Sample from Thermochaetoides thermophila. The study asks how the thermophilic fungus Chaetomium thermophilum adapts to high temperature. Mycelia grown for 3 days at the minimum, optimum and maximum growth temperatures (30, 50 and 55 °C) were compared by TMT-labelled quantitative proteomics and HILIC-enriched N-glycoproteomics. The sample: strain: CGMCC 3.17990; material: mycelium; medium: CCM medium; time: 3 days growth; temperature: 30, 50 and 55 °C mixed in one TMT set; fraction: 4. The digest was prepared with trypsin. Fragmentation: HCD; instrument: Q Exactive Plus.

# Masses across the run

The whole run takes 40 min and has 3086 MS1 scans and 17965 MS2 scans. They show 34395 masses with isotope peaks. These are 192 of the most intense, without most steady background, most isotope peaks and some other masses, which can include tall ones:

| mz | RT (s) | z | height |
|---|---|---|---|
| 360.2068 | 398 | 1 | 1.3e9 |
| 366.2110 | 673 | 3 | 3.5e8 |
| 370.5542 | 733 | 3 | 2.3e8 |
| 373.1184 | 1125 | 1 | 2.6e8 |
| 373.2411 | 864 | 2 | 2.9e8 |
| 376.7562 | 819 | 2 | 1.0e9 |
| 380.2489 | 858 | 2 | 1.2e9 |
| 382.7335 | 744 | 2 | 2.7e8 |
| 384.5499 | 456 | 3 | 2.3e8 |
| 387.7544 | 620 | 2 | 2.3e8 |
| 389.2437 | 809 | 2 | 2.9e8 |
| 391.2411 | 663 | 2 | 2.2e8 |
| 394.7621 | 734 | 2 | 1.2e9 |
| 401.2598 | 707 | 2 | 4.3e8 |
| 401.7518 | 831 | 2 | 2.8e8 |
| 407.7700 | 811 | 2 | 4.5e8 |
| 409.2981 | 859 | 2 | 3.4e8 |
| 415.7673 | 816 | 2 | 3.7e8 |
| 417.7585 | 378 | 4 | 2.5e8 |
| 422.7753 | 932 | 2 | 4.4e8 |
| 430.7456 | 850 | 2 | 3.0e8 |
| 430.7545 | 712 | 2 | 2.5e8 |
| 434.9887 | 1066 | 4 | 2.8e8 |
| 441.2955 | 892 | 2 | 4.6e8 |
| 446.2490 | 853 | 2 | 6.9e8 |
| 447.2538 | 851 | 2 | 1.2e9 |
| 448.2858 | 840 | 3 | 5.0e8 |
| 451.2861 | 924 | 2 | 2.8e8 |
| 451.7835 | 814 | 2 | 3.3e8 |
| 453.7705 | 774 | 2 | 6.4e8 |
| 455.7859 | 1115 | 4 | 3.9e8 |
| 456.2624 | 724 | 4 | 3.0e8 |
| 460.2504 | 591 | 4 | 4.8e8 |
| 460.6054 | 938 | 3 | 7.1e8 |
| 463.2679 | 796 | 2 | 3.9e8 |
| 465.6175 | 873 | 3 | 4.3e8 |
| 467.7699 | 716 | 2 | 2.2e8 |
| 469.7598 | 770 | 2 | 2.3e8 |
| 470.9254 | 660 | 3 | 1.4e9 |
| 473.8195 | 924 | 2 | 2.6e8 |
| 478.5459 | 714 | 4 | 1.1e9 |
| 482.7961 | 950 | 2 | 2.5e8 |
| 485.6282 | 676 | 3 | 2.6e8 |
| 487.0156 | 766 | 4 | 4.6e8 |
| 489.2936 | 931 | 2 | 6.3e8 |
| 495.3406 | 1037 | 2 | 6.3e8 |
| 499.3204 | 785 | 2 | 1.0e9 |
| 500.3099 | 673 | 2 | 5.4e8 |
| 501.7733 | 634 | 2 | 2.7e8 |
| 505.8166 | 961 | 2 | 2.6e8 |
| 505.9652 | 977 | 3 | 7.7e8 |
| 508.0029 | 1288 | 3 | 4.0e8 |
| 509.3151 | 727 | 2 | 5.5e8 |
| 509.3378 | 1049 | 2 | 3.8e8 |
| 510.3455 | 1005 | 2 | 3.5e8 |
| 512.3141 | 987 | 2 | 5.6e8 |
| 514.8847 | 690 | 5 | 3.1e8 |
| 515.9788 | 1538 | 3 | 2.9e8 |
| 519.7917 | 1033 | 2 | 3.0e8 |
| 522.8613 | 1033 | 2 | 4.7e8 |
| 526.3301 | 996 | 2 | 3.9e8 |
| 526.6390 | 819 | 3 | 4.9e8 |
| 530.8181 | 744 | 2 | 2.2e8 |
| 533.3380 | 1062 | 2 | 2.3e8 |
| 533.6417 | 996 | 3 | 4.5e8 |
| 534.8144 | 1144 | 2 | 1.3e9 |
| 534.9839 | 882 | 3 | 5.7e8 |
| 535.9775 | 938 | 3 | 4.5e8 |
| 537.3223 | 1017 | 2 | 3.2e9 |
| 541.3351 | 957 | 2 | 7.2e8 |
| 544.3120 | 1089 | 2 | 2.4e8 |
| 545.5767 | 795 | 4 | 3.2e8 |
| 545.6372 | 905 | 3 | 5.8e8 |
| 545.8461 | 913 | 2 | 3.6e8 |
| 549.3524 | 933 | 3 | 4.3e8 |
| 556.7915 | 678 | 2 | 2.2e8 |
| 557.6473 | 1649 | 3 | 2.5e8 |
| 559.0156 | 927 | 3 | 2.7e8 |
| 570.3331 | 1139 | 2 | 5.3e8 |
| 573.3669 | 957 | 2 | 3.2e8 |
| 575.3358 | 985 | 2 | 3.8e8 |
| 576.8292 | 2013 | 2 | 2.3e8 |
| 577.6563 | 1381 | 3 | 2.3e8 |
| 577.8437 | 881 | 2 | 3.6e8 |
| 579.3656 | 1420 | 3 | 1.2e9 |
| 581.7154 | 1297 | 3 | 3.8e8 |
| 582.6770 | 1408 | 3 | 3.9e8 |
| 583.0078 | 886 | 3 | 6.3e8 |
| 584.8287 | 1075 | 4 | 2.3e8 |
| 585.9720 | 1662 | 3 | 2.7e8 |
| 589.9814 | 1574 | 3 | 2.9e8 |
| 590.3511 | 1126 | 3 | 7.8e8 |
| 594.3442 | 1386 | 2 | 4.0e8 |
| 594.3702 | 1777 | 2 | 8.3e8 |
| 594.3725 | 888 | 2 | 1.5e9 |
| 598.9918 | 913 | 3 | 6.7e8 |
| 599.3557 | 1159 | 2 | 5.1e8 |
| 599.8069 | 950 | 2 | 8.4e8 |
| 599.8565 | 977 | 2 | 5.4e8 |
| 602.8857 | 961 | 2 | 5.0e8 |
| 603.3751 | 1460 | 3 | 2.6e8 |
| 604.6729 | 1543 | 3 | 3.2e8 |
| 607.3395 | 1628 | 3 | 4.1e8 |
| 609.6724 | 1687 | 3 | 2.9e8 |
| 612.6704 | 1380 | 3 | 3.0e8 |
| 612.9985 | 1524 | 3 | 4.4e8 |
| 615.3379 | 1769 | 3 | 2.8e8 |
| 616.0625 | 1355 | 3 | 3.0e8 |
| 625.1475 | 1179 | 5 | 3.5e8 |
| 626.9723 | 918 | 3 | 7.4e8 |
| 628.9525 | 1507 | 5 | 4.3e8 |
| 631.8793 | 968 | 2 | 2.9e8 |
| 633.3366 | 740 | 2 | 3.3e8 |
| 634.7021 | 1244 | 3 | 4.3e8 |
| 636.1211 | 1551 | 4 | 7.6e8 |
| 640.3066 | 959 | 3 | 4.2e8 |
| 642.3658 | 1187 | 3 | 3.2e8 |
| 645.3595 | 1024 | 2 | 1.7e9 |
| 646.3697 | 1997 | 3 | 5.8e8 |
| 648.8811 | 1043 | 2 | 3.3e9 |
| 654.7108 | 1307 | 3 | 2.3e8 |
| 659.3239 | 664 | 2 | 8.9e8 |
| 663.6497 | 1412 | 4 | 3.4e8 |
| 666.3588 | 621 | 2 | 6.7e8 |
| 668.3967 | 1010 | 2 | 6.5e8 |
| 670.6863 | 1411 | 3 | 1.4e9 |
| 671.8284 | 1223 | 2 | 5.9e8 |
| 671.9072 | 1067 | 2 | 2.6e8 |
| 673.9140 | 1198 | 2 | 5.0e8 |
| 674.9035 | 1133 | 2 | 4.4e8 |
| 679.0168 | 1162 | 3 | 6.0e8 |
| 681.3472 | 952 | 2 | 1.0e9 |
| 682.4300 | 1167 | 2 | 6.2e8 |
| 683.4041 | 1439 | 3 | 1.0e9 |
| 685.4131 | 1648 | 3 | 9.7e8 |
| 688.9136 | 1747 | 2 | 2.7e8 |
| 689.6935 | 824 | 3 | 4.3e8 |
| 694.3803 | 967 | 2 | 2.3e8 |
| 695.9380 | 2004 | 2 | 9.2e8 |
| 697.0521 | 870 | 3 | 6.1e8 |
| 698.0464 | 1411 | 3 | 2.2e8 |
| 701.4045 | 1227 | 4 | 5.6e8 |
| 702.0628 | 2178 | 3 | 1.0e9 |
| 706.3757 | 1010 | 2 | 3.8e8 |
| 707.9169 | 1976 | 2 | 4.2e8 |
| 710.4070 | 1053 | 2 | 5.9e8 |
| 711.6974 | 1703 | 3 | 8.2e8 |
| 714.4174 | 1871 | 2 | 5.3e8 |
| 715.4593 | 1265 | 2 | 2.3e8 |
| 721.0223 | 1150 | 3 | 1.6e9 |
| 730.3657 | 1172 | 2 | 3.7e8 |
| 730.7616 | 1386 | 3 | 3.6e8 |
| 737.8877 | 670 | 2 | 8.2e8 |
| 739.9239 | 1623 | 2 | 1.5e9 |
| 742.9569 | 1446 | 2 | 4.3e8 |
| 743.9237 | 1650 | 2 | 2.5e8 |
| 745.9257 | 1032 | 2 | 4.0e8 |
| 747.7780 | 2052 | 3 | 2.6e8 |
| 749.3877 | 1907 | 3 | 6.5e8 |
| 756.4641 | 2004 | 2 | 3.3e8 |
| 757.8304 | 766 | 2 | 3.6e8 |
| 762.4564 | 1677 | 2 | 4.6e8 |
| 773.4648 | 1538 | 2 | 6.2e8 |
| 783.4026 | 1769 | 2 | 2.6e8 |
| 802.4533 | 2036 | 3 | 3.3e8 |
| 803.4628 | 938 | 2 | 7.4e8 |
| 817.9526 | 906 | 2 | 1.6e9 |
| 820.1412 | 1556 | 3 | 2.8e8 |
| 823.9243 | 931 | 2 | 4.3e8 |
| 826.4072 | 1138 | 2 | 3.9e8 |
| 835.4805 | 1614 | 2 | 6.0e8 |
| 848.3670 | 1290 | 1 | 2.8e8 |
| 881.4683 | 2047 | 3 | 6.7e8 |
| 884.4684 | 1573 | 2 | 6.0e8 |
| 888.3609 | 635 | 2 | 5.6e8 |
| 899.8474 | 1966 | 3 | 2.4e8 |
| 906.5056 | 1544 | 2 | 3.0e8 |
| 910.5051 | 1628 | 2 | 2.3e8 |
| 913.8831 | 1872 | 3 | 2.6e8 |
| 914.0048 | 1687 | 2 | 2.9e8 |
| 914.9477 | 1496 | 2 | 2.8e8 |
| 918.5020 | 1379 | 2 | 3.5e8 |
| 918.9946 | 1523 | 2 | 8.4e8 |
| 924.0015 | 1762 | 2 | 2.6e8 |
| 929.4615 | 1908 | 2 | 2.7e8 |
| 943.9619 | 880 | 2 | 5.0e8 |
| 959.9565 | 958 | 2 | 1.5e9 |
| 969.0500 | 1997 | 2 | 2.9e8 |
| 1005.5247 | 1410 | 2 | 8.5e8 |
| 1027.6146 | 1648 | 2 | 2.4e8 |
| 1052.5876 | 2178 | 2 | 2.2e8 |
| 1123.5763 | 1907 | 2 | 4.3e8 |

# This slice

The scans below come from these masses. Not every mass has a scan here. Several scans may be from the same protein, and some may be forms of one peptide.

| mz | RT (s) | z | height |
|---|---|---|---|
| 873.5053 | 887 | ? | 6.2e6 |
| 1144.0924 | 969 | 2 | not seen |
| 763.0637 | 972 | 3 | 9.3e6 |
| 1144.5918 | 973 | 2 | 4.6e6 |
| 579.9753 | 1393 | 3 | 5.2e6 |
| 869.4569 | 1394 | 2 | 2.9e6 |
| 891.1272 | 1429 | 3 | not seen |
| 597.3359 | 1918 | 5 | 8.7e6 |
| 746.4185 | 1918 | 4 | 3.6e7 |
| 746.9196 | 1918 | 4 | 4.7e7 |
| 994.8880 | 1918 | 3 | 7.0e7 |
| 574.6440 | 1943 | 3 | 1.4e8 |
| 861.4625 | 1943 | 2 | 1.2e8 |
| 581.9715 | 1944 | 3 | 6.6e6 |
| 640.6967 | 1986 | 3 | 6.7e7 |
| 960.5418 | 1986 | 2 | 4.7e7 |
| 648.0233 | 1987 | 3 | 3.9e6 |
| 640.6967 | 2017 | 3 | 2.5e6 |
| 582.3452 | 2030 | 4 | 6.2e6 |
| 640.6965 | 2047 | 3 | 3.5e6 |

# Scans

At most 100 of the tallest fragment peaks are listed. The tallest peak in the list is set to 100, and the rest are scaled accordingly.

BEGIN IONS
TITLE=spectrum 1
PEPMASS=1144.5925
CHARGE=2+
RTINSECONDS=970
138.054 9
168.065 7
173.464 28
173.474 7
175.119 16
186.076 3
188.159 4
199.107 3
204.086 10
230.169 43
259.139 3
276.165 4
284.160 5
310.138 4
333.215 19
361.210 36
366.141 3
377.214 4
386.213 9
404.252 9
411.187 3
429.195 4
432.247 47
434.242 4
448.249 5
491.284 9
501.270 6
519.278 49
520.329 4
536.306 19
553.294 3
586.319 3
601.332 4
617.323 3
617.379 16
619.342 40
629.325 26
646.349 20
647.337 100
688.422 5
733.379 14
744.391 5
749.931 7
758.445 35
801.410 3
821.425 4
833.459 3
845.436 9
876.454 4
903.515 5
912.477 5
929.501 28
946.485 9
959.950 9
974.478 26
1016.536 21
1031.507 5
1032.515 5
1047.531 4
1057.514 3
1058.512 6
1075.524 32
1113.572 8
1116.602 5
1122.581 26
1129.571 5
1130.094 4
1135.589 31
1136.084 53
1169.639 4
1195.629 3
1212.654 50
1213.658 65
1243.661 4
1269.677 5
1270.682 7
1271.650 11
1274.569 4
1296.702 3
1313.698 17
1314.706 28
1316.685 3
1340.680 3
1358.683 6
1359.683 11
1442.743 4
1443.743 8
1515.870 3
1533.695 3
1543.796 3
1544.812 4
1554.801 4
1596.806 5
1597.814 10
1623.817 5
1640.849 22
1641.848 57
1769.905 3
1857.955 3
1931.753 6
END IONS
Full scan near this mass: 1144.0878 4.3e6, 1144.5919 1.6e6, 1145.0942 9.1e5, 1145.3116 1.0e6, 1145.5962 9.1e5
Peptide call: (tmt)-MASQPTETPVSPVSPTATTR with an M+1 precursor 0.99
Ion assignments:
b4: 647.337
y12 13C: 1213.658
y16 13C: 1641.848
y12: 1212.654
b3: 519.278
b2: 432.247
cleaved tag: 230.169
a4: 619.342
b1: 361.210
b8: 1075.524
y9: 929.501
y13 13C: 1314.706
b4-18: 629.325
b7: 974.478
y16: 1640.849
y10: 1016.536
y6: 646.349
a1: 333.215
y13: 1313.698
y1: 175.119
y7: 733.379
b10: 1271.650
b11 13C: 1359.683
a7: 946.485
a2: 404.252
b6: 845.436
a3: 491.284
y14 13C: 1443.743
b11: 1358.683
b3-18: 501.270
b8-18 13C: 1058.512
y9-17: 912.477
int(PVS): 284.160
y4: 448.249
b14-18: 1623.817
b5: 744.391
y2: 276.165
a8: 1047.531
y14: 1442.743
y3: 377.214
int(PTET): 429.195
b13: 1554.801
y12-17: 1195.629
b11-18: 1340.680
y15: 1543.796
b8-18: 1057.514
int(PT): 199.107
y2-17: 259.139
int(PVSPTA): 553.294

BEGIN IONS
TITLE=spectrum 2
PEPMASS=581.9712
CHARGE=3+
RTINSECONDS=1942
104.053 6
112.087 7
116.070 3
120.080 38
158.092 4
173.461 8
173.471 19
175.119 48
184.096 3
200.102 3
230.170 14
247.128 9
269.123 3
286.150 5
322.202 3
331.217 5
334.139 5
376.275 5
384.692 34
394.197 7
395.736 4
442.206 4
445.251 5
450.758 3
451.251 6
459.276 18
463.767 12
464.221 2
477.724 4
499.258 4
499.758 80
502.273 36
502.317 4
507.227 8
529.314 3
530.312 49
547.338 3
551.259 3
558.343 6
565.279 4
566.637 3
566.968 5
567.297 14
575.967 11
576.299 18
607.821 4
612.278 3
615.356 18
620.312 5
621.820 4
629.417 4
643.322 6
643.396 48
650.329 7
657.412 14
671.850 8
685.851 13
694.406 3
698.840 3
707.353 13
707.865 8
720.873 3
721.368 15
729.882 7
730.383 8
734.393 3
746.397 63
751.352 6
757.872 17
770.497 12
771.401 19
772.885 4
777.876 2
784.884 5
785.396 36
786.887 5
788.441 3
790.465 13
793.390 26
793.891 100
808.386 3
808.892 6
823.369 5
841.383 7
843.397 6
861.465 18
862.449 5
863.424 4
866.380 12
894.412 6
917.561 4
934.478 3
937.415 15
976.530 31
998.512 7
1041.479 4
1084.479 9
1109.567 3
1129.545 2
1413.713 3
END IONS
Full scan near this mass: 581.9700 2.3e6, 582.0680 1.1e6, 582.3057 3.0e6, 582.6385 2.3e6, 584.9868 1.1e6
Peptide call: (tmt)-TQALFADMLGAAQR + a sodium ion in place of a proton (+21.982 Da) (site open) 0.90
Ion assignments:
y7: 746.397
b3: 530.312
y1: 175.119
b4: 643.396
imm F: 120.080
y5: 502.273
parent-17(3+): 576.299
y6: 615.356
b2: 459.276
y9-17: 937.415
cleaved tag: 230.170
b5: 790.465
y13(2+): 707.353
y8-17: 866.380
parent-18(3+): 575.967
y10-17: 1084.479
imm R-17: 112.087
b7: 998.512
imm M: 104.053
y12(2+): 643.322
y2-17: 286.150
b1: 331.217
y4: 445.251
a3: 502.317
y1-17: 158.092
y9(2+): 477.724
y8(2+): 442.206
y13-17(2+): 698.840
int(GAA): 200.102
y10(2+): 551.259
b8: 1129.545

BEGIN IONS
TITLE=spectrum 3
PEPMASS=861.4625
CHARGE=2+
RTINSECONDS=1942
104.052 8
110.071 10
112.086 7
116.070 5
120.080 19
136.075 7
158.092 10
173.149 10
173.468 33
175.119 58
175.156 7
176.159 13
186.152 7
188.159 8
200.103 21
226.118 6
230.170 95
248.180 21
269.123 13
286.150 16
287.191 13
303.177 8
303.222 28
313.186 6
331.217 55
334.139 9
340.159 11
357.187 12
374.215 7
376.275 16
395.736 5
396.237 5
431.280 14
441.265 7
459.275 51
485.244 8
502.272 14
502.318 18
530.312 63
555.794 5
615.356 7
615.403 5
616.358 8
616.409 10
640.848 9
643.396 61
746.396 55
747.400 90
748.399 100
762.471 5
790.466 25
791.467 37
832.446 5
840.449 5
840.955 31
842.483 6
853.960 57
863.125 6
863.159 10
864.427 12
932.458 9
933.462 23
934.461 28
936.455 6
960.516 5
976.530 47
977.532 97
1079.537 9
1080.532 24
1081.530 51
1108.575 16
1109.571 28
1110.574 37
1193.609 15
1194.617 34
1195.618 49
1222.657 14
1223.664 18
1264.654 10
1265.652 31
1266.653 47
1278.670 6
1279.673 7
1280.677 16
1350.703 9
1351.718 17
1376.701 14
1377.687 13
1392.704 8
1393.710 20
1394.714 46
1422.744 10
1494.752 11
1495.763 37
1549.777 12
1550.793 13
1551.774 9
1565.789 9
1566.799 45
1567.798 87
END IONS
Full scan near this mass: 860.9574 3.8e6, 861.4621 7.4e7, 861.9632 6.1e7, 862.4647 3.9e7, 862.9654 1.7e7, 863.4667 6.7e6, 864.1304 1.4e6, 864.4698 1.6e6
Against scan 2, this peptide measures about 21.98 Da lighter. Recurring here: that scan's b2, b3, b4, b5, y1, y5, y6 and y7. Moved by the same mass: scan 2's b7 to 976.530.
Peptide call: (tmt)-TQALFADMLGAAQR 0.99
Ion assignments:
cleaved tag: 230.170
b3: 530.312
b4: 643.396
y1: 175.119
y7: 746.396
b1: 331.217
b2: 459.275
b7: 976.530
a1: 303.222
b5: 790.466
int(GAA): 200.103
imm F: 120.080
a3: 502.318
y2-17: 286.150
y5: 502.272
a2: 431.280
y3-17: 357.187
y1-17: 158.092
y10: 1079.537
int(FAD): 334.139
y9: 932.458
imm M: 104.052
y2: 303.177
y5-17: 485.244
y6: 615.356
b2-18: 441.265
y3: 374.215
imm R-17: 112.086
int(QAL): 313.186
a4: 615.403
a5: 762.471

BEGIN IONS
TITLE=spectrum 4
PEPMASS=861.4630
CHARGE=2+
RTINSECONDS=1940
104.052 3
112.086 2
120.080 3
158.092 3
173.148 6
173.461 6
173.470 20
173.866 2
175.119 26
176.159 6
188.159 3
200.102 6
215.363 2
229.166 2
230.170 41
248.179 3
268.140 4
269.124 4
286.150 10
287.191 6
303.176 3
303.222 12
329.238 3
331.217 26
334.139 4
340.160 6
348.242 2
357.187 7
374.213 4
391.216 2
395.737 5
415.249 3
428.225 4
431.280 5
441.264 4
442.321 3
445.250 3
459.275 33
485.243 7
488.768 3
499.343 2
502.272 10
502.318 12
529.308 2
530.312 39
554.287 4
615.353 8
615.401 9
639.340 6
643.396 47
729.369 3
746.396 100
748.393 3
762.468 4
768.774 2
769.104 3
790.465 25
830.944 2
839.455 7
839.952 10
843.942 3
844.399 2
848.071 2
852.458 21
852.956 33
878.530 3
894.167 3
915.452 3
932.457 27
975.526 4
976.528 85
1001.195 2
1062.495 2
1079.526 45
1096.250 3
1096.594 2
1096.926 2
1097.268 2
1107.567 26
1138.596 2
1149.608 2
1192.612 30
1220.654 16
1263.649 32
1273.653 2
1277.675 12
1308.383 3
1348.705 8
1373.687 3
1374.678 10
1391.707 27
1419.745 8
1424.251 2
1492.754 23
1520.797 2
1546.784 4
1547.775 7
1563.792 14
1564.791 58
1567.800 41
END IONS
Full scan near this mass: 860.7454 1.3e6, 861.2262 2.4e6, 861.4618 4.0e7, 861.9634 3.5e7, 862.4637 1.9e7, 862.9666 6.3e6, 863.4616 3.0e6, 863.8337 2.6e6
Same precursor as scan 3 and at about the same time. Recurring here: scan 3's y1, y2, y3, y5, y6, y7, y9 and y10.
Peptide call: (tmt)-TQALFADMLGAAQR 0.99
Ion assignments:
y7: 746.396
b7: 976.528
b4: 643.396
y10: 1079.526
cleaved tag: 230.170
b3: 530.312
parent-17(2+): 852.956
b2: 459.275
y12: 1263.649
y11: 1192.612
y9: 932.457
y13: 1391.707
b1: 331.217
y1: 175.119
b8: 1107.567
b5: 790.465
parent-18(2+): 852.458
b9: 1220.654
b10: 1277.675
a3: 502.318
a1: 303.222
y13-17: 1374.678
y2-17: 286.150
y5: 502.272
a4: 615.401
b11: 1348.705
b12: 1419.745
y6: 615.353
y3-17: 357.187
y5-17: 485.243
int(QA): 200.102
a2: 431.280
y3: 374.213
int(FAD): 334.139
a5: 762.468
b2-18: 441.264
y4-17: 428.225
y4: 445.250
y2: 303.176
y1-17: 158.092
y13-18: 1373.687
imm M: 104.052
imm F: 120.080
y7-17: 729.369
imm R-17: 112.086
y10-17: 1062.495
y8-17: 844.399

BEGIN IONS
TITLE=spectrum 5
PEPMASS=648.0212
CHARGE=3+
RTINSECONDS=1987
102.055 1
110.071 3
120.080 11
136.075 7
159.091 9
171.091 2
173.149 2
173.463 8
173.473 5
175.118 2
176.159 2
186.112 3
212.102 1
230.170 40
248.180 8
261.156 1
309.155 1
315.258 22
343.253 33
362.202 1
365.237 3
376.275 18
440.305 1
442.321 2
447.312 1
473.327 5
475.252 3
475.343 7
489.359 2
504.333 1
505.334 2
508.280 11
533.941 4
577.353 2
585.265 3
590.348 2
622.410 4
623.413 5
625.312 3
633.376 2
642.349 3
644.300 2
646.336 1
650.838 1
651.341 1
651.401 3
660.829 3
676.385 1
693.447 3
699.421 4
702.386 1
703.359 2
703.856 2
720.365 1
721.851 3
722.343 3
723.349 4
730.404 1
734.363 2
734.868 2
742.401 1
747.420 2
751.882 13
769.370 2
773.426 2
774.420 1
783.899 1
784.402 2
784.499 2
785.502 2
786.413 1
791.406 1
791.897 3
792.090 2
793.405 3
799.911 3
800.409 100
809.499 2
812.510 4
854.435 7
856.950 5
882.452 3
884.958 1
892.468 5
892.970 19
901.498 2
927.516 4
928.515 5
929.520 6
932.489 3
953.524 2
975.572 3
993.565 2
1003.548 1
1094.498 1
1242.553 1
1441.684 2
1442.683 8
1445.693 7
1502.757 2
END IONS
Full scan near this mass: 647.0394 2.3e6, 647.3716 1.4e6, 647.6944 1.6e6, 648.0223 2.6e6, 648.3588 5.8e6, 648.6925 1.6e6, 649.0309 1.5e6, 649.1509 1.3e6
Peptide call: (tmt)-IPPNFEWNAFVK(tmt) and a sodium ion in place of a proton (+21.982 Da), position not fixed by the fragments 0.90
Ion assignments:
y11(2+): 800.409
cleaved tag: 230.170
b1: 343.253
a1: 315.258
y1: 376.275
y10(2+): 751.882
imm F: 120.080
imm W: 159.091
y2: 475.343
y3: 622.410
y11(3+): 533.941
parent-17(3+): 642.349
y4: 693.447
b4: 651.401
y11-17(2+): 791.897
y6: 993.565
y9(2+) 13C: 703.856
y10: 1502.757
y9(2+): 703.359
int(PPN): 309.155
y11-18(2+): 791.406
b2: 440.305
y8(2+): 646.336
int(PN): 212.102

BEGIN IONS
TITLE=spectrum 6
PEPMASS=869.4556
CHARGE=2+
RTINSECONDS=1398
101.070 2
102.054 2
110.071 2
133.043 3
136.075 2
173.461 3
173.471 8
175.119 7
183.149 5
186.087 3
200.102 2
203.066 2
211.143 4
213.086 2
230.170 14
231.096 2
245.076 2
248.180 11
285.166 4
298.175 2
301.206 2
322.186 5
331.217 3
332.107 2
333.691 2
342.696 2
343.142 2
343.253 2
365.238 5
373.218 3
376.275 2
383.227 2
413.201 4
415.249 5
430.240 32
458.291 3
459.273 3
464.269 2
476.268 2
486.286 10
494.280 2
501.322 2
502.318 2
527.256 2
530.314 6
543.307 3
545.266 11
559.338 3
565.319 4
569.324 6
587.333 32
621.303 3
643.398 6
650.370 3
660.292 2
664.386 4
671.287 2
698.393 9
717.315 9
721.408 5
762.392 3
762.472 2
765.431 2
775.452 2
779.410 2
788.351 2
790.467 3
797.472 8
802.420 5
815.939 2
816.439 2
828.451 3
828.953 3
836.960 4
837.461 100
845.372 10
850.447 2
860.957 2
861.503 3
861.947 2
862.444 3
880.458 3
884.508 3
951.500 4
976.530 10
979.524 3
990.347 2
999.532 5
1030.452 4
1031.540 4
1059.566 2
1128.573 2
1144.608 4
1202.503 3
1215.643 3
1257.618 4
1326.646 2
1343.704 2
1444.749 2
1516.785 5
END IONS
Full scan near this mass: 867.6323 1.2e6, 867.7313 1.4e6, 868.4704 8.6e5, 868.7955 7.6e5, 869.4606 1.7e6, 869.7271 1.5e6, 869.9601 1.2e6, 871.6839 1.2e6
Relative to scan 4, the neutral mass is about 15.99 Da heavier. The peaks in common include that scan's b1, b2, b3, b4, b5, b7 and y1. Shifted by that mass: that scan's y7 to 762.392.
Peptide call: (tmt)-TQALFADM(ox)LGAAQR 0.90
Ion assignments:
parent-64(2+): 837.461
cleaved tag: 230.170
b7: 976.530
y7-64: 698.393
y1: 175.119
b3: 530.314
b4: 643.398
y2-18: 285.166
y11-64: 1144.608
y12-64: 1215.643
b1: 331.217
b5: 790.467
b2: 459.273
b6: 861.503
y7: 762.392
a5: 762.472
y13-64: 1343.704
b8-64: 1059.566
a3: 502.318
imm Q: 101.070

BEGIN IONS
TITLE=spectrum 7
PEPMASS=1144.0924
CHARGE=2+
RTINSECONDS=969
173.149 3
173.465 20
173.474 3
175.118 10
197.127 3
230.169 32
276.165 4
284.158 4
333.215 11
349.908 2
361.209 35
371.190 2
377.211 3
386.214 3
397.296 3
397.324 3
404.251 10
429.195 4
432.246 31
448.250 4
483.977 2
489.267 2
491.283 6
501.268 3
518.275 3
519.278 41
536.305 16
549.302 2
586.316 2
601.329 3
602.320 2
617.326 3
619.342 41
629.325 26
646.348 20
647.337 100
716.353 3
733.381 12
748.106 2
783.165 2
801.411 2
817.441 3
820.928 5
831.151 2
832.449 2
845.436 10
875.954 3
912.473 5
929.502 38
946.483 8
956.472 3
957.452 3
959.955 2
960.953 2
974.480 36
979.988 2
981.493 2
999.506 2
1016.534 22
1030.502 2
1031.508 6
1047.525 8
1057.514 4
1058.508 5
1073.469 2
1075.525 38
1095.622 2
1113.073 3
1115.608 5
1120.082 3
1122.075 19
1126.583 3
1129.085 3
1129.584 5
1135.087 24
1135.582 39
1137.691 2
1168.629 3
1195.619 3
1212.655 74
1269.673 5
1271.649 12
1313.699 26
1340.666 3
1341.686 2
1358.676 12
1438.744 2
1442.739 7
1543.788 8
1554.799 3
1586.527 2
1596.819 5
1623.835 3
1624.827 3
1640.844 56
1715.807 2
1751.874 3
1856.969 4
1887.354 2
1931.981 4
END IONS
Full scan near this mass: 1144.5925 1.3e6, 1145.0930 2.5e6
Peptide call: (tmt)-MASQPTETPVSPVSPTATTR 0.99
Ion assignments:
b4: 647.337
y12: 1212.655
y16: 1640.844
b3: 519.278
a4: 619.342
parent-17(2+): 1135.582
b8: 1075.525
y9: 929.502
b7: 974.480
b1: 361.209
cleaved tag: 230.169
b2: 432.246
y13: 1313.699
b4-18: 629.325
parent-18(2+): 1135.087
y10: 1016.534
y6: 646.348
y7: 733.381
b10: 1271.649
b11: 1358.676
a1: 333.215
b6: 845.436
a2: 404.251
y1: 175.118
a7: 946.483
a8: 1047.525
y15: 1543.788
y14: 1442.739
a3: 491.283
y16(2+): 820.928
y9-17: 912.473
b8-17: 1058.508
y11: 1115.608
int(PVS): 284.158
b8-18: 1057.514
y2: 276.165
y4: 448.250
int(PTET): 429.195
a6: 817.441
y3: 377.211
b13: 1554.799
b7-18: 956.472
b3-18: 501.268
y17-18(2+): 875.954
y7-17: 716.353
b7-17: 957.452
b11-18: 1340.666
int(PV): 197.127
y17-17: 1751.874
y12-17: 1195.619
int(SPVS): 371.190
y10-17: 999.506
y8: 832.449
y5: 549.302

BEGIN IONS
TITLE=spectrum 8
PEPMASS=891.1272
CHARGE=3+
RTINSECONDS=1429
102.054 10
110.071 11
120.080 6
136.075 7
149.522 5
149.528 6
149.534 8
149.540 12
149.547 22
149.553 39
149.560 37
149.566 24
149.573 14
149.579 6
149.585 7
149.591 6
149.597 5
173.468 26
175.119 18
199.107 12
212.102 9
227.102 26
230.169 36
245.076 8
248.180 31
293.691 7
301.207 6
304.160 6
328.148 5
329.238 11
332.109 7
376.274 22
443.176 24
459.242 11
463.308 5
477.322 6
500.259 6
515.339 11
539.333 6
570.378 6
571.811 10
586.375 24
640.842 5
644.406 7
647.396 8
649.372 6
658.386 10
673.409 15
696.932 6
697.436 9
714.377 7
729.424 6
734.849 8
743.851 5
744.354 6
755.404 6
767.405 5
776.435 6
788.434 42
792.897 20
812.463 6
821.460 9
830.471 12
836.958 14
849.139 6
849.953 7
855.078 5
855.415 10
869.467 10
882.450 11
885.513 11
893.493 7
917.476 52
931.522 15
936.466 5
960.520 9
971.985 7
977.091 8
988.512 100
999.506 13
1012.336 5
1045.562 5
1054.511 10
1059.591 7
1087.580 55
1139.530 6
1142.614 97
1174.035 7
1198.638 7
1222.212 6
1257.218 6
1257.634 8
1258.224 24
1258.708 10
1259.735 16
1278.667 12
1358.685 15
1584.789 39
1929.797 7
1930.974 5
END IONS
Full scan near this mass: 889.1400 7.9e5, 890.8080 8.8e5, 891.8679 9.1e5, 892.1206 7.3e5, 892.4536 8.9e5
Peptide call: (tmt)-VSVASDEAVPETDPNTTAGLLAER 0.99
Ion assignments:
b8: 988.512
y11: 1142.614
b9: 1087.580
b7: 917.476
b6: 788.434
y15: 1584.789
cleaved tag: 230.169
int(PE): 227.102
b4: 586.375
int(PETD): 443.176
y15(2+): 792.897
y1: 175.119
y13: 1358.685
b5: 673.409
y9: 931.522
y8: 830.471
int(PE-28): 199.107
b3: 515.339
b1: 329.238
y6: 658.386
imm E: 102.054
y11(2+): 571.811
a8: 960.520
int(PN): 212.102
y12: 1257.634
int(DE): 245.076
int(SDE): 332.109
a9: 1059.591
y2: 304.160
y7: 729.424
y8-18: 812.463
y10: 1045.562
int(PET): 328.148

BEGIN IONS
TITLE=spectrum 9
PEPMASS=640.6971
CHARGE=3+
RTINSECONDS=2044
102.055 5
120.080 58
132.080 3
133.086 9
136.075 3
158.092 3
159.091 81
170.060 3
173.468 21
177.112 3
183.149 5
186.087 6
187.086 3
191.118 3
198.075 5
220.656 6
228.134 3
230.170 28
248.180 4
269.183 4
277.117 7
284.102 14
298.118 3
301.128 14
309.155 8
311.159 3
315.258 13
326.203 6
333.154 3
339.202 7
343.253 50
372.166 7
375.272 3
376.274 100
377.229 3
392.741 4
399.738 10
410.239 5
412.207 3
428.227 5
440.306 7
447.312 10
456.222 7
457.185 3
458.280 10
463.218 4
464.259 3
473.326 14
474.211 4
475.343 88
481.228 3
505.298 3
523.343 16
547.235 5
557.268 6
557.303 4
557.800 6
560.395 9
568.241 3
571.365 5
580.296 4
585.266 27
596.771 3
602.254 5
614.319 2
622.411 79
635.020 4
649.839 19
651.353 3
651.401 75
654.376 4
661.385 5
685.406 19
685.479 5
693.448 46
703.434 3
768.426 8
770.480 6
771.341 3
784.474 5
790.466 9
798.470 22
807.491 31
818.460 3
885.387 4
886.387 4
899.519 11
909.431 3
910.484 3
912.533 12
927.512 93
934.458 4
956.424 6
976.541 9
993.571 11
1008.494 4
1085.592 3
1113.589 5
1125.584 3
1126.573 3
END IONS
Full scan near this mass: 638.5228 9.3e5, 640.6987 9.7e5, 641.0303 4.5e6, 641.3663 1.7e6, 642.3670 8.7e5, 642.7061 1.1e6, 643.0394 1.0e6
Compared with scan 5, this peptide measures about 21.97 Da lighter. The peaks in common include that scan's b1, b2, b4, y1, y2, y3, y4 and y6.
Peptide call: (tmt)-IPPNFEWNAFVK(tmt) 0.99
Ion assignments:
y1: 376.274
b6: 927.512
y2: 475.343
imm W: 159.091
y3: 622.411
b4: 651.401
imm F: 120.080
b1: 343.253
y4: 693.448
y5: 807.491
cleaved tag: 230.170
int(PPNFE): 585.266
b5: 798.470
int(WN): 301.128
a1: 315.258
y6: 993.571
a6: 899.519
y5-17: 790.466
y6-17: 976.541
int(PPN): 309.155
int(WNA): 372.166
b2: 440.306
int(FE): 277.117
int(PPNF): 456.222
a5: 770.480
int(NA): 186.087
imm E: 102.055
b7: 1113.589
parent-17(3+): 635.020
int(NA-28): 158.092
int(NAF): 333.154
a7: 1085.592
int(PPNFEW): 771.341
b6-17: 910.484

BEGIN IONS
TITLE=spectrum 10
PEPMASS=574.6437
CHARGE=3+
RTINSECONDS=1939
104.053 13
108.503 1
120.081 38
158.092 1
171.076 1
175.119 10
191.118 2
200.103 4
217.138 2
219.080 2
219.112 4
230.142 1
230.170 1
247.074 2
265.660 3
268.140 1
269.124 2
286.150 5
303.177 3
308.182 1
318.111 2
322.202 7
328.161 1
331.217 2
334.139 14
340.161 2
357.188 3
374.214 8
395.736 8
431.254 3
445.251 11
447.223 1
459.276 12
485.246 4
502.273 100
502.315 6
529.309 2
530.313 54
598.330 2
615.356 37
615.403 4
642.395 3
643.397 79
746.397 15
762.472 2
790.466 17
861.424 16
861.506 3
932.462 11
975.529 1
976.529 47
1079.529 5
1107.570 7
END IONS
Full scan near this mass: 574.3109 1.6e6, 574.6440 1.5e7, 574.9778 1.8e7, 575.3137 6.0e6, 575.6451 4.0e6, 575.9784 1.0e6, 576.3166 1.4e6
Same neutral mass as scan 3, in a different charge state and at about the same time. Recurring here: that scan's y1, y2, y3, y5, y6, y7, y9 and y10.
Peptide call: (tmt)-TQALFADMLGAAQR 0.99
Ion assignments:
y5: 502.273
b4: 643.397
b3: 530.313
b7: 976.529
imm F: 120.081
y6: 615.356
b5: 790.466
y8: 861.424
y7: 746.397
int(FAD): 334.139
imm M: 104.053
b2: 459.276
y4: 445.251
y9: 932.462
y1: 175.119
y3: 374.214
b8: 1107.570
a3: 502.315
y10: 1079.529
y2-17: 286.150
y5-17: 485.246
int(QA): 200.103
a4: 615.403
int(FA): 219.112
b6: 861.506
y2: 303.177
y3-17: 357.188
int(FA-28): 191.118
int(DM-28): 219.080
b1: 331.217
a5: 762.472
int(DM): 247.074
int(ADM): 318.111
y6-17: 598.330
int(LFAD): 447.223
y1-17: 158.092
cleaved tag: 230.170
y6(2+): 308.182
int(GAAQ): 328.161

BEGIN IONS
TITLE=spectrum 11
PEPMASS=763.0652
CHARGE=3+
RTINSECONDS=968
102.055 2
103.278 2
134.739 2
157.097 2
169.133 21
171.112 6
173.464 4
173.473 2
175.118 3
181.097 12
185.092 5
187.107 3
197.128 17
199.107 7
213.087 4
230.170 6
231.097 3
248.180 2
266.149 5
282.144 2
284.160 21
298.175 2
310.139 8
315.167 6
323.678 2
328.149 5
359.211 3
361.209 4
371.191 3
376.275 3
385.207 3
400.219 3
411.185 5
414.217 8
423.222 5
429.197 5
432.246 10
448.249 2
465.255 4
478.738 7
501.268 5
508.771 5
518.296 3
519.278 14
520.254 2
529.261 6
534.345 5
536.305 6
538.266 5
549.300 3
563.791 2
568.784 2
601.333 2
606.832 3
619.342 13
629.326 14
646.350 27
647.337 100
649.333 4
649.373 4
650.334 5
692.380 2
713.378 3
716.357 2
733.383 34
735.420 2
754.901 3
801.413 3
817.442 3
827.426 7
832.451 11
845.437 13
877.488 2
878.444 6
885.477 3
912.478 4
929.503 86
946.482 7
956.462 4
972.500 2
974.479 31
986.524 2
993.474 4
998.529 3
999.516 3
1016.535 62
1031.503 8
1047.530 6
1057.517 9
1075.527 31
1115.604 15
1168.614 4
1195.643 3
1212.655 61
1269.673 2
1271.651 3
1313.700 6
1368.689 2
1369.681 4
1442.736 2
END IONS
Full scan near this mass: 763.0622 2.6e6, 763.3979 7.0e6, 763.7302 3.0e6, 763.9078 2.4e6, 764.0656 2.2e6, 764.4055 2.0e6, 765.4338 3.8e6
The same neutral mass as scan 7, at another charge and at about the same time. The peaks in common include scan 7's y7, y8, y9, y10, y11, y12, y13 and y14.
Peptide call: (tmt)-MASQPTETPVSPVSPTATTR 0.99
Ion assignments:
b4: 647.337
y9: 929.503
y10: 1016.535
y12: 1212.655
y7: 733.383
b8: 1075.527
b7: 974.479
y6: 646.350
int(PVS): 284.160
int(PV-28): 169.133
int(PV): 197.128
y11: 1115.604
b3: 519.278
b4-18: 629.326
a4: 619.342
b6: 845.437
int(PT-18): 181.097
y8: 832.451
b2: 432.246
b8-18: 1057.517
int(PTE-18): 310.139
b6-18: 827.426
a7: 946.482
int(PT): 199.107
cleaved tag: 230.170
int(PT-28): 171.112
a8: 1047.530
y6-17(2+): 315.167
y13: 1313.700
b3-18: 501.268
int(PTET): 429.197
y10(2+): 508.771
int(PTE): 328.149
y5-18(2+): 266.149
int(SP): 185.092
y9(2+): 465.255
b1: 361.209
y9-17: 912.478
int(TE-18): 213.087
b7-18: 956.462
b10: 1271.651
y10-18: 998.529
y12(2+): 606.832
int(SPVS): 371.191
a6: 817.442
int(VS): 187.107
y1: 175.118
y5: 549.300
int(TPVS): 385.207
int(TE): 231.097
y10-17: 999.516
int(TPV): 298.175
int(SP-28): 157.097
y14: 1442.736
y4: 448.249
y6(2+): 323.678
y7-17: 716.357
imm E: 102.055

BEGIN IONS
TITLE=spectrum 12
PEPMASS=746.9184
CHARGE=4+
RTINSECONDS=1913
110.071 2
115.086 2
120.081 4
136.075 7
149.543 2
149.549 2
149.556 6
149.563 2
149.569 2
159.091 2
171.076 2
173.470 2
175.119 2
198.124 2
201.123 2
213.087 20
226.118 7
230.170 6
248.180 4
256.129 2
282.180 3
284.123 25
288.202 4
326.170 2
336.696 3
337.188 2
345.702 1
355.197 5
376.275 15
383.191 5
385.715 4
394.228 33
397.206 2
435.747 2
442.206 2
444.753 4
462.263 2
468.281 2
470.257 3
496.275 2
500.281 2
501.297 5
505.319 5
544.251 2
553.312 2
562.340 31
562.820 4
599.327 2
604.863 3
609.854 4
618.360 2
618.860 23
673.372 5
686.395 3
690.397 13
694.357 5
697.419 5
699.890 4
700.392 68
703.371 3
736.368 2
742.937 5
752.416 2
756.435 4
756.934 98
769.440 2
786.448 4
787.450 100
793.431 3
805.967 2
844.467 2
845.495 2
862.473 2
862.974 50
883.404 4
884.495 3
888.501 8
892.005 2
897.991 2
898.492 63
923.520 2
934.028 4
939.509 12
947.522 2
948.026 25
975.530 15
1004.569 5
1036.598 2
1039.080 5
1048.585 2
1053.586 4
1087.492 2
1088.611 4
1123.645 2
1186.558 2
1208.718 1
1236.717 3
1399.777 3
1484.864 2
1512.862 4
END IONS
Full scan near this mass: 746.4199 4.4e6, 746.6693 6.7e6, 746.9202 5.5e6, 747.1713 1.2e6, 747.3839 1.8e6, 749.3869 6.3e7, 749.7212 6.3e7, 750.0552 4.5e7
Peptide call: (tmt)-RDPVPELSIYLPDAVLSTPQGEK(tmt) with an M+2 precursor 0.99
Ion assignments:
y5: 787.450
b11(2+): 756.934
b10(2+): 700.392
b14(2+): 898.492
b13(2+): 862.974
y5(2+): 394.228
y3: 562.340
b15(2+): 948.026
int(PDA): 284.123
b9(2+): 618.860
int(DP): 213.087
y7: 975.530
y1: 376.275
y4: 690.397
b15-17(2+): 939.509
y6: 888.501
int(PQ): 226.118
imm Y: 136.075
cleaved tag: 230.170
int(PDAV): 383.191
y4-17: 673.372
b2: 501.297
b17-18(2+): 1039.080
b4: 697.419
b16(2+): 1004.569
y2: 505.319
b11: 1512.862
y6(2+): 444.753
y5-17(2+): 385.715
y8: 1088.611
b9-18(2+): 609.854
b9: 1236.717
b10: 1399.777
y4-18(2+): 336.696
int(PDAVL): 496.275
y5-18: 769.440
int(PQ-28): 198.124
b6: 923.520
b8-18(2+): 553.312
y6-18(2+): 435.747
y4-17(2+): 337.188
b7: 1036.598
int(LPDA): 397.206
int(VPE): 326.170
a11: 1484.864
b6(2+): 462.263
int(LS): 201.123
a9: 1208.718
y4(2+): 345.702

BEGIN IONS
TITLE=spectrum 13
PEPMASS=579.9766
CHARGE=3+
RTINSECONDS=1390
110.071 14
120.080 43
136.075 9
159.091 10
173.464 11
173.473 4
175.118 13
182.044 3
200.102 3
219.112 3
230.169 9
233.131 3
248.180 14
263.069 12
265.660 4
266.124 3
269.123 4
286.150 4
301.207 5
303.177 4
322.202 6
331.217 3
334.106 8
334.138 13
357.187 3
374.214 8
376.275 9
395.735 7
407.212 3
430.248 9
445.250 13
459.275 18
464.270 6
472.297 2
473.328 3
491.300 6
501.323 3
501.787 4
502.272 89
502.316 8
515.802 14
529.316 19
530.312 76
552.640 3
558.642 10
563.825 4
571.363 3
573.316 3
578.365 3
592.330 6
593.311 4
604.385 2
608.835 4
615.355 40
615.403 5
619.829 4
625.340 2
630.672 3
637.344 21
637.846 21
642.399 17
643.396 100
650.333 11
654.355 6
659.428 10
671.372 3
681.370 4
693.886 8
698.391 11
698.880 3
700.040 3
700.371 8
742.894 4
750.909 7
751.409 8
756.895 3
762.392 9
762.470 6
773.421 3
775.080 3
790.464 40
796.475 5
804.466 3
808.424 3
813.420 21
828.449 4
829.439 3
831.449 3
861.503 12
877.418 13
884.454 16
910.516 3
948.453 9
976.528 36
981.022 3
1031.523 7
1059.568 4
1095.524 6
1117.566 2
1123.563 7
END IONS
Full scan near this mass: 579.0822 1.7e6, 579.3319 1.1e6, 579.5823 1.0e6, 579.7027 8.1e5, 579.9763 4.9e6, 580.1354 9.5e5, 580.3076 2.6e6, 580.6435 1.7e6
The same neutral mass as scan 6, in a different charge state and at about the same time. Shared peaks include scan 6's b2, b3, b4, b5, b6, b7, y1 and y7.
Peptide call: (tmt)-TQALFADM(ox)LGAAQR 0.99
Ion assignments:
b4: 643.396
y5: 502.272
b3: 530.312
imm F: 120.080
y6: 615.355
b5: 790.464
b7: 976.528
y8-64: 813.420
b2: 459.275
y9-64: 884.454
y1: 175.118
y8: 877.418
y4: 445.250
int(FAD): 334.138
b6: 861.503
int(DM(ox)): 263.069
y7-64: 698.391
parent-64(3+): 558.642
y9: 948.453
cleaved tag: 230.169
y7: 762.392
int(ADM(ox)): 334.106
y3: 374.214
a3: 502.316
y10-64: 1031.523
b8: 1123.563
a5: 762.470
y10: 1095.524
a4: 615.403
y2: 303.177
y2-17: 286.150
b8-64: 1059.568
int(QA): 200.102
b1: 331.217
int(FA): 219.112
y3-17: 357.187

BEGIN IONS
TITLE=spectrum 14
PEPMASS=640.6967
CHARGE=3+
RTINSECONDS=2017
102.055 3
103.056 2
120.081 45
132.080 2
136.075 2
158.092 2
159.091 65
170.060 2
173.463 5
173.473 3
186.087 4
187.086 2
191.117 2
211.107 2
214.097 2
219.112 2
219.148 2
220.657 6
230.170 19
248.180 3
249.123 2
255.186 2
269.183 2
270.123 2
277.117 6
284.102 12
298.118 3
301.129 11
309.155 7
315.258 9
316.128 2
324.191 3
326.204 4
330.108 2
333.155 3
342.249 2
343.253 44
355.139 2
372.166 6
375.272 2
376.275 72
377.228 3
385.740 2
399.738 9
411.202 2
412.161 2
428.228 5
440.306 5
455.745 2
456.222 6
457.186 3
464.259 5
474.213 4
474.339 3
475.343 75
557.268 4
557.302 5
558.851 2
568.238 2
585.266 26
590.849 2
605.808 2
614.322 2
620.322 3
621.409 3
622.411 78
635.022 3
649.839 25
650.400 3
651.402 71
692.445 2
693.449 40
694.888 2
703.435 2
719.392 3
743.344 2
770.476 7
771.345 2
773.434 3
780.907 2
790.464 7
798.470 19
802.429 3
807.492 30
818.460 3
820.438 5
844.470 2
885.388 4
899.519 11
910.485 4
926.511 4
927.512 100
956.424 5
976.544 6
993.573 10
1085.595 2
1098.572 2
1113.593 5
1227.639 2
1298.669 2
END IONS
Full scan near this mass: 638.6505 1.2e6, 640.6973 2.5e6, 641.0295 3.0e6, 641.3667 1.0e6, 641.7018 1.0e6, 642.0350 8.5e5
The same precursor as scan 9 and at about the same time. The peaks in common include that scan's b6, b7, y1, y2, y3, y4, y5 and y6.
Peptide call: (tmt)-IPPNFEWNAFVK(tmt) 0.99
Ion assignments:
b6: 927.512
y3: 622.411
y2: 475.343
y1: 376.275
b4: 651.402
imm W: 159.091
imm F: 120.081
b1: 343.253
y4: 693.449
y5: 807.492
int(PPNFE): 585.266
b5: 798.470
cleaved tag: 230.170
int(WN): 301.129
a6: 899.519
y6: 993.573
a1: 315.258
y5-17: 790.464
int(PPN): 309.155
a5: 770.476
y6-17: 976.544
int(PPNF): 456.222
int(FE): 277.117
int(WNA): 372.166
b2: 440.306
b7: 1113.593
b6-17: 910.485
int(NA): 186.087
int(NAF): 333.155
int(EW-18): 298.118
imm E: 102.055
parent-17(3+): 635.022
int(NA-28): 158.092
y11-17(2+): 780.907
b9: 1298.669
int(PPNFEW): 771.345
int(EW): 316.128
b8: 1227.639
a7: 1085.595
int(AF): 219.112
int(FE-28): 249.123
int(AF-28): 191.117

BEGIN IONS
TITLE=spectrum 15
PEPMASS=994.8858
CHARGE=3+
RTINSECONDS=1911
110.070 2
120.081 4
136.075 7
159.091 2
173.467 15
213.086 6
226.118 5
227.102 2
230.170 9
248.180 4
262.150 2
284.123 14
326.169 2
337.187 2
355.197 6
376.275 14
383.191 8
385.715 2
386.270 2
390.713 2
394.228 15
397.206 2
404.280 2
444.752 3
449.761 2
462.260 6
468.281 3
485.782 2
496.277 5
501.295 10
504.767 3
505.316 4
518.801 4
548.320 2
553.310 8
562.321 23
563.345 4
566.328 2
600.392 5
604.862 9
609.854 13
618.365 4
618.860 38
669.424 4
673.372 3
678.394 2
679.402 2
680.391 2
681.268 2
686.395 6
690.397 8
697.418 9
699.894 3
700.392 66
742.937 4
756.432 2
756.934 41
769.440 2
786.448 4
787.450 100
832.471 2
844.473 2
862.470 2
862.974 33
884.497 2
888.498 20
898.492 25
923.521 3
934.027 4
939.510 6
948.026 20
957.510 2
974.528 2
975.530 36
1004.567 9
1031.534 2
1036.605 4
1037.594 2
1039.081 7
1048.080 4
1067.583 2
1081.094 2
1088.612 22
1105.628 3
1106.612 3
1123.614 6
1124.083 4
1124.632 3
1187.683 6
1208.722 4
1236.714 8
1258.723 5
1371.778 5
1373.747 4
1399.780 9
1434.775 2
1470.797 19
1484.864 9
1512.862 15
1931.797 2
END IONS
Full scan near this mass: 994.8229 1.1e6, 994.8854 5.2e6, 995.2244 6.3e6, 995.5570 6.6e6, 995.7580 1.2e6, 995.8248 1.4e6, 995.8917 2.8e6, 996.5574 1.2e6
Peptide call: (tmt)-RDPVPELSIYLPDAVLSTPQGEK(tmt) 0.99
Ion assignments:
y5: 787.450
b10(2+): 700.392
b11(2+): 756.934
b9(2+): 618.860
y7: 975.530
b13(2+): 862.974
b14(2+): 898.492
b8(2+): 562.321
y8: 1088.612
y6: 888.498
b15(2+): 948.026
y12: 1470.797
b11: 1512.862
y5(2+): 394.228
int(PDA): 284.123
y1: 376.275
b9-18(2+): 609.854
b2: 501.295
cleaved tag: 230.170
b16(2+): 1004.567
b4: 697.418
a11: 1484.864
b10: 1399.780
y4: 690.397
int(PDAV): 383.191
b9: 1236.714
b8-18(2+): 553.310
imm Y: 136.075
b17-18(2+): 1039.081
y9: 1187.683
b6(2+): 462.260
int(DP): 213.086
b15-17(2+): 939.510
y10: 1258.723
a10: 1371.778
int(PDAVL): 496.277
int(PQ): 226.118
a9: 1208.722
y2: 505.316
b17(2+): 1048.080
b7(2+): 518.801
b7: 1036.605
a4: 669.424
y11: 1373.747
y6(2+): 444.752
b6: 923.521
y4-17: 673.372
b8-18: 1105.628
b8-17: 1106.612
y5-18: 769.440
y4-17(2+): 337.187
int(LPDA): 397.206
int(PE): 227.102
y7-18: 957.510
b4-17: 680.391
int(VPE): 326.169
b4-18: 679.402
y5-17(2+): 385.715
b1: 386.270

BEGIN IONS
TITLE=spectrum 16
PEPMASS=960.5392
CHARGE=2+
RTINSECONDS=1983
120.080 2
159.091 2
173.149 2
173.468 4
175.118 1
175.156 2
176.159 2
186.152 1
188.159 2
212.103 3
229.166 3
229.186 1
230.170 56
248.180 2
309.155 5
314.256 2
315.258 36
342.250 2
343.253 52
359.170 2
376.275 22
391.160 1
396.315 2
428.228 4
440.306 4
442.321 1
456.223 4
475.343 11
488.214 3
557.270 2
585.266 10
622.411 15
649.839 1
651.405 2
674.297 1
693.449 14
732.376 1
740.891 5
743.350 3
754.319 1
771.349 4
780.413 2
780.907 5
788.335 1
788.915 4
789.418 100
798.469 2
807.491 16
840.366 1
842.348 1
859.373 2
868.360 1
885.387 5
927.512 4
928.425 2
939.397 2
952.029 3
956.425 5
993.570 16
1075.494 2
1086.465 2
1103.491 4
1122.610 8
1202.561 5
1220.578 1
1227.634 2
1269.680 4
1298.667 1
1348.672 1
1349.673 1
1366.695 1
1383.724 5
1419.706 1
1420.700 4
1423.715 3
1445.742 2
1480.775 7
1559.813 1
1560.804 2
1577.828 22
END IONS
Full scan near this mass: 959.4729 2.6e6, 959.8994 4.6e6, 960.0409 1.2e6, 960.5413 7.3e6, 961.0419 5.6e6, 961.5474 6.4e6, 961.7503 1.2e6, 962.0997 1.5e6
Same neutral mass as scan 14, in a different charge state. Recurring here: that scan's b8, b9, y1, y2, y3, y4, y5 and y6.
Peptide call: (tmt)-IPPNFEWNAFVK(tmt) 0.99
Ion assignments:
y11(2+): 789.418
cleaved tag: 230.170
b1: 343.253
a1: 315.258
y11: 1577.828
y1: 376.275
y6: 993.570
y5: 807.491
y3: 622.411
y4: 693.449
y2: 475.343
int(PPNFE): 585.266
y7: 1122.610
y10: 1480.775
y11-17(2+): 780.907
y10(2+): 740.891
int(PPN): 309.155
y9: 1383.724
b6: 927.512
y8: 1269.680
int(PPNF): 456.223
int(PPNFEW): 771.349
b2: 440.306
int(PN): 212.103
int(PNFE): 488.214
parent-17(2+): 952.029
y11-18(2+): 780.413
y11-17: 1560.804
b4: 651.405
int(PNF): 359.170
imm F: 120.080
imm W: 159.091
b8: 1227.634
b10: 1445.742
b5: 798.469
b9: 1298.667
int(NFE): 391.160
y10-17(2+): 732.376
y9-17: 1366.695
int(PNFEWN): 788.335
y11-18: 1559.813

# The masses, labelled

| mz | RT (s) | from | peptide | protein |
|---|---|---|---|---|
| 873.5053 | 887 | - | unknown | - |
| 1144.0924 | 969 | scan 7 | (tmt)-MASQPTETPVSPVSPTATTR | PH domain-containing protein (G0S8Z2) |
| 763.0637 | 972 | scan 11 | (tmt)-MASQPTETPVSPVSPTATTR | PH domain-containing protein (G0S8Z2) |
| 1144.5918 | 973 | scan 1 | (tmt)-MASQPTETPVSPVSPTATTR with an M+1 precursor | PH domain-containing protein (G0S8Z2) |
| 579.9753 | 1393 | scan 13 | (tmt)-TQALFADM(ox)LGAAQR | PH domain-containing protein (G0S8Z2) |
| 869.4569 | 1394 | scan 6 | (tmt)-TQALFADM(ox)LGAAQR | PH domain-containing protein (G0S8Z2) |
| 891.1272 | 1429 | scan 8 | (tmt)-VSVASDEAVPETDPNTTAGLLAER | PH domain-containing protein (G0S8Z2) |
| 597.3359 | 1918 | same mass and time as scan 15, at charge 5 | (tmt)-RDPVPELSIYLPDAVLSTPQGEK(tmt) | PH domain-containing protein (G0S8Z2) |
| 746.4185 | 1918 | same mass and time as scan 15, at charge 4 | (tmt)-RDPVPELSIYLPDAVLSTPQGEK(tmt) | PH domain-containing protein (G0S8Z2) |
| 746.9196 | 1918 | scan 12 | (tmt)-RDPVPELSIYLPDAVLSTPQGEK(tmt) with an M+2 precursor | PH domain-containing protein (G0S8Z2) |
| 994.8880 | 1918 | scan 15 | (tmt)-RDPVPELSIYLPDAVLSTPQGEK(tmt) | PH domain-containing protein (G0S8Z2) |
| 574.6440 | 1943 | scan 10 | (tmt)-TQALFADMLGAAQR | PH domain-containing protein (G0S8Z2) |
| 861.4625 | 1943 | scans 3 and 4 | (tmt)-TQALFADMLGAAQR | PH domain-containing protein (G0S8Z2) |
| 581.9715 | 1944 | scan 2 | (tmt)-TQALFADMLGAAQR with a sodium ion in place of a proton (+21.982 Da); the site is not settled | PH domain-containing protein (G0S8Z2) |
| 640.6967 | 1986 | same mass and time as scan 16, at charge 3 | (tmt)-IPPNFEWNAFVK(tmt) | PH domain-containing protein (G0S8Z2) |
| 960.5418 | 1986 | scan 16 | (tmt)-IPPNFEWNAFVK(tmt) | PH domain-containing protein (G0S8Z2) |
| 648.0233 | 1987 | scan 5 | (tmt)-IPPNFEWNAFVK(tmt) with a sodium ion in place of a proton (+21.982 Da); the site is not settled | PH domain-containing protein (G0S8Z2) |
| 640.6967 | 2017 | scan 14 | (tmt)-IPPNFEWNAFVK(tmt) | PH domain-containing protein (G0S8Z2) |
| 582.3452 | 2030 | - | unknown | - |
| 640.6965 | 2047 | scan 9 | (tmt)-IPPNFEWNAFVK(tmt) | PH domain-containing protein (G0S8Z2) |

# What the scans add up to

- Scans 1, 2, 3, 4, 5, 6, 7, 8, 9, 10, 11, 12, 13, 14, 15 and 16: 5 peptides of PH domain-containing protein (CTHT_0043960, G0S8Z2, Chaetomium thermophilum). These scans cover residues 56-75, 80-103, 309-334 and 407-429 of its 550 residues.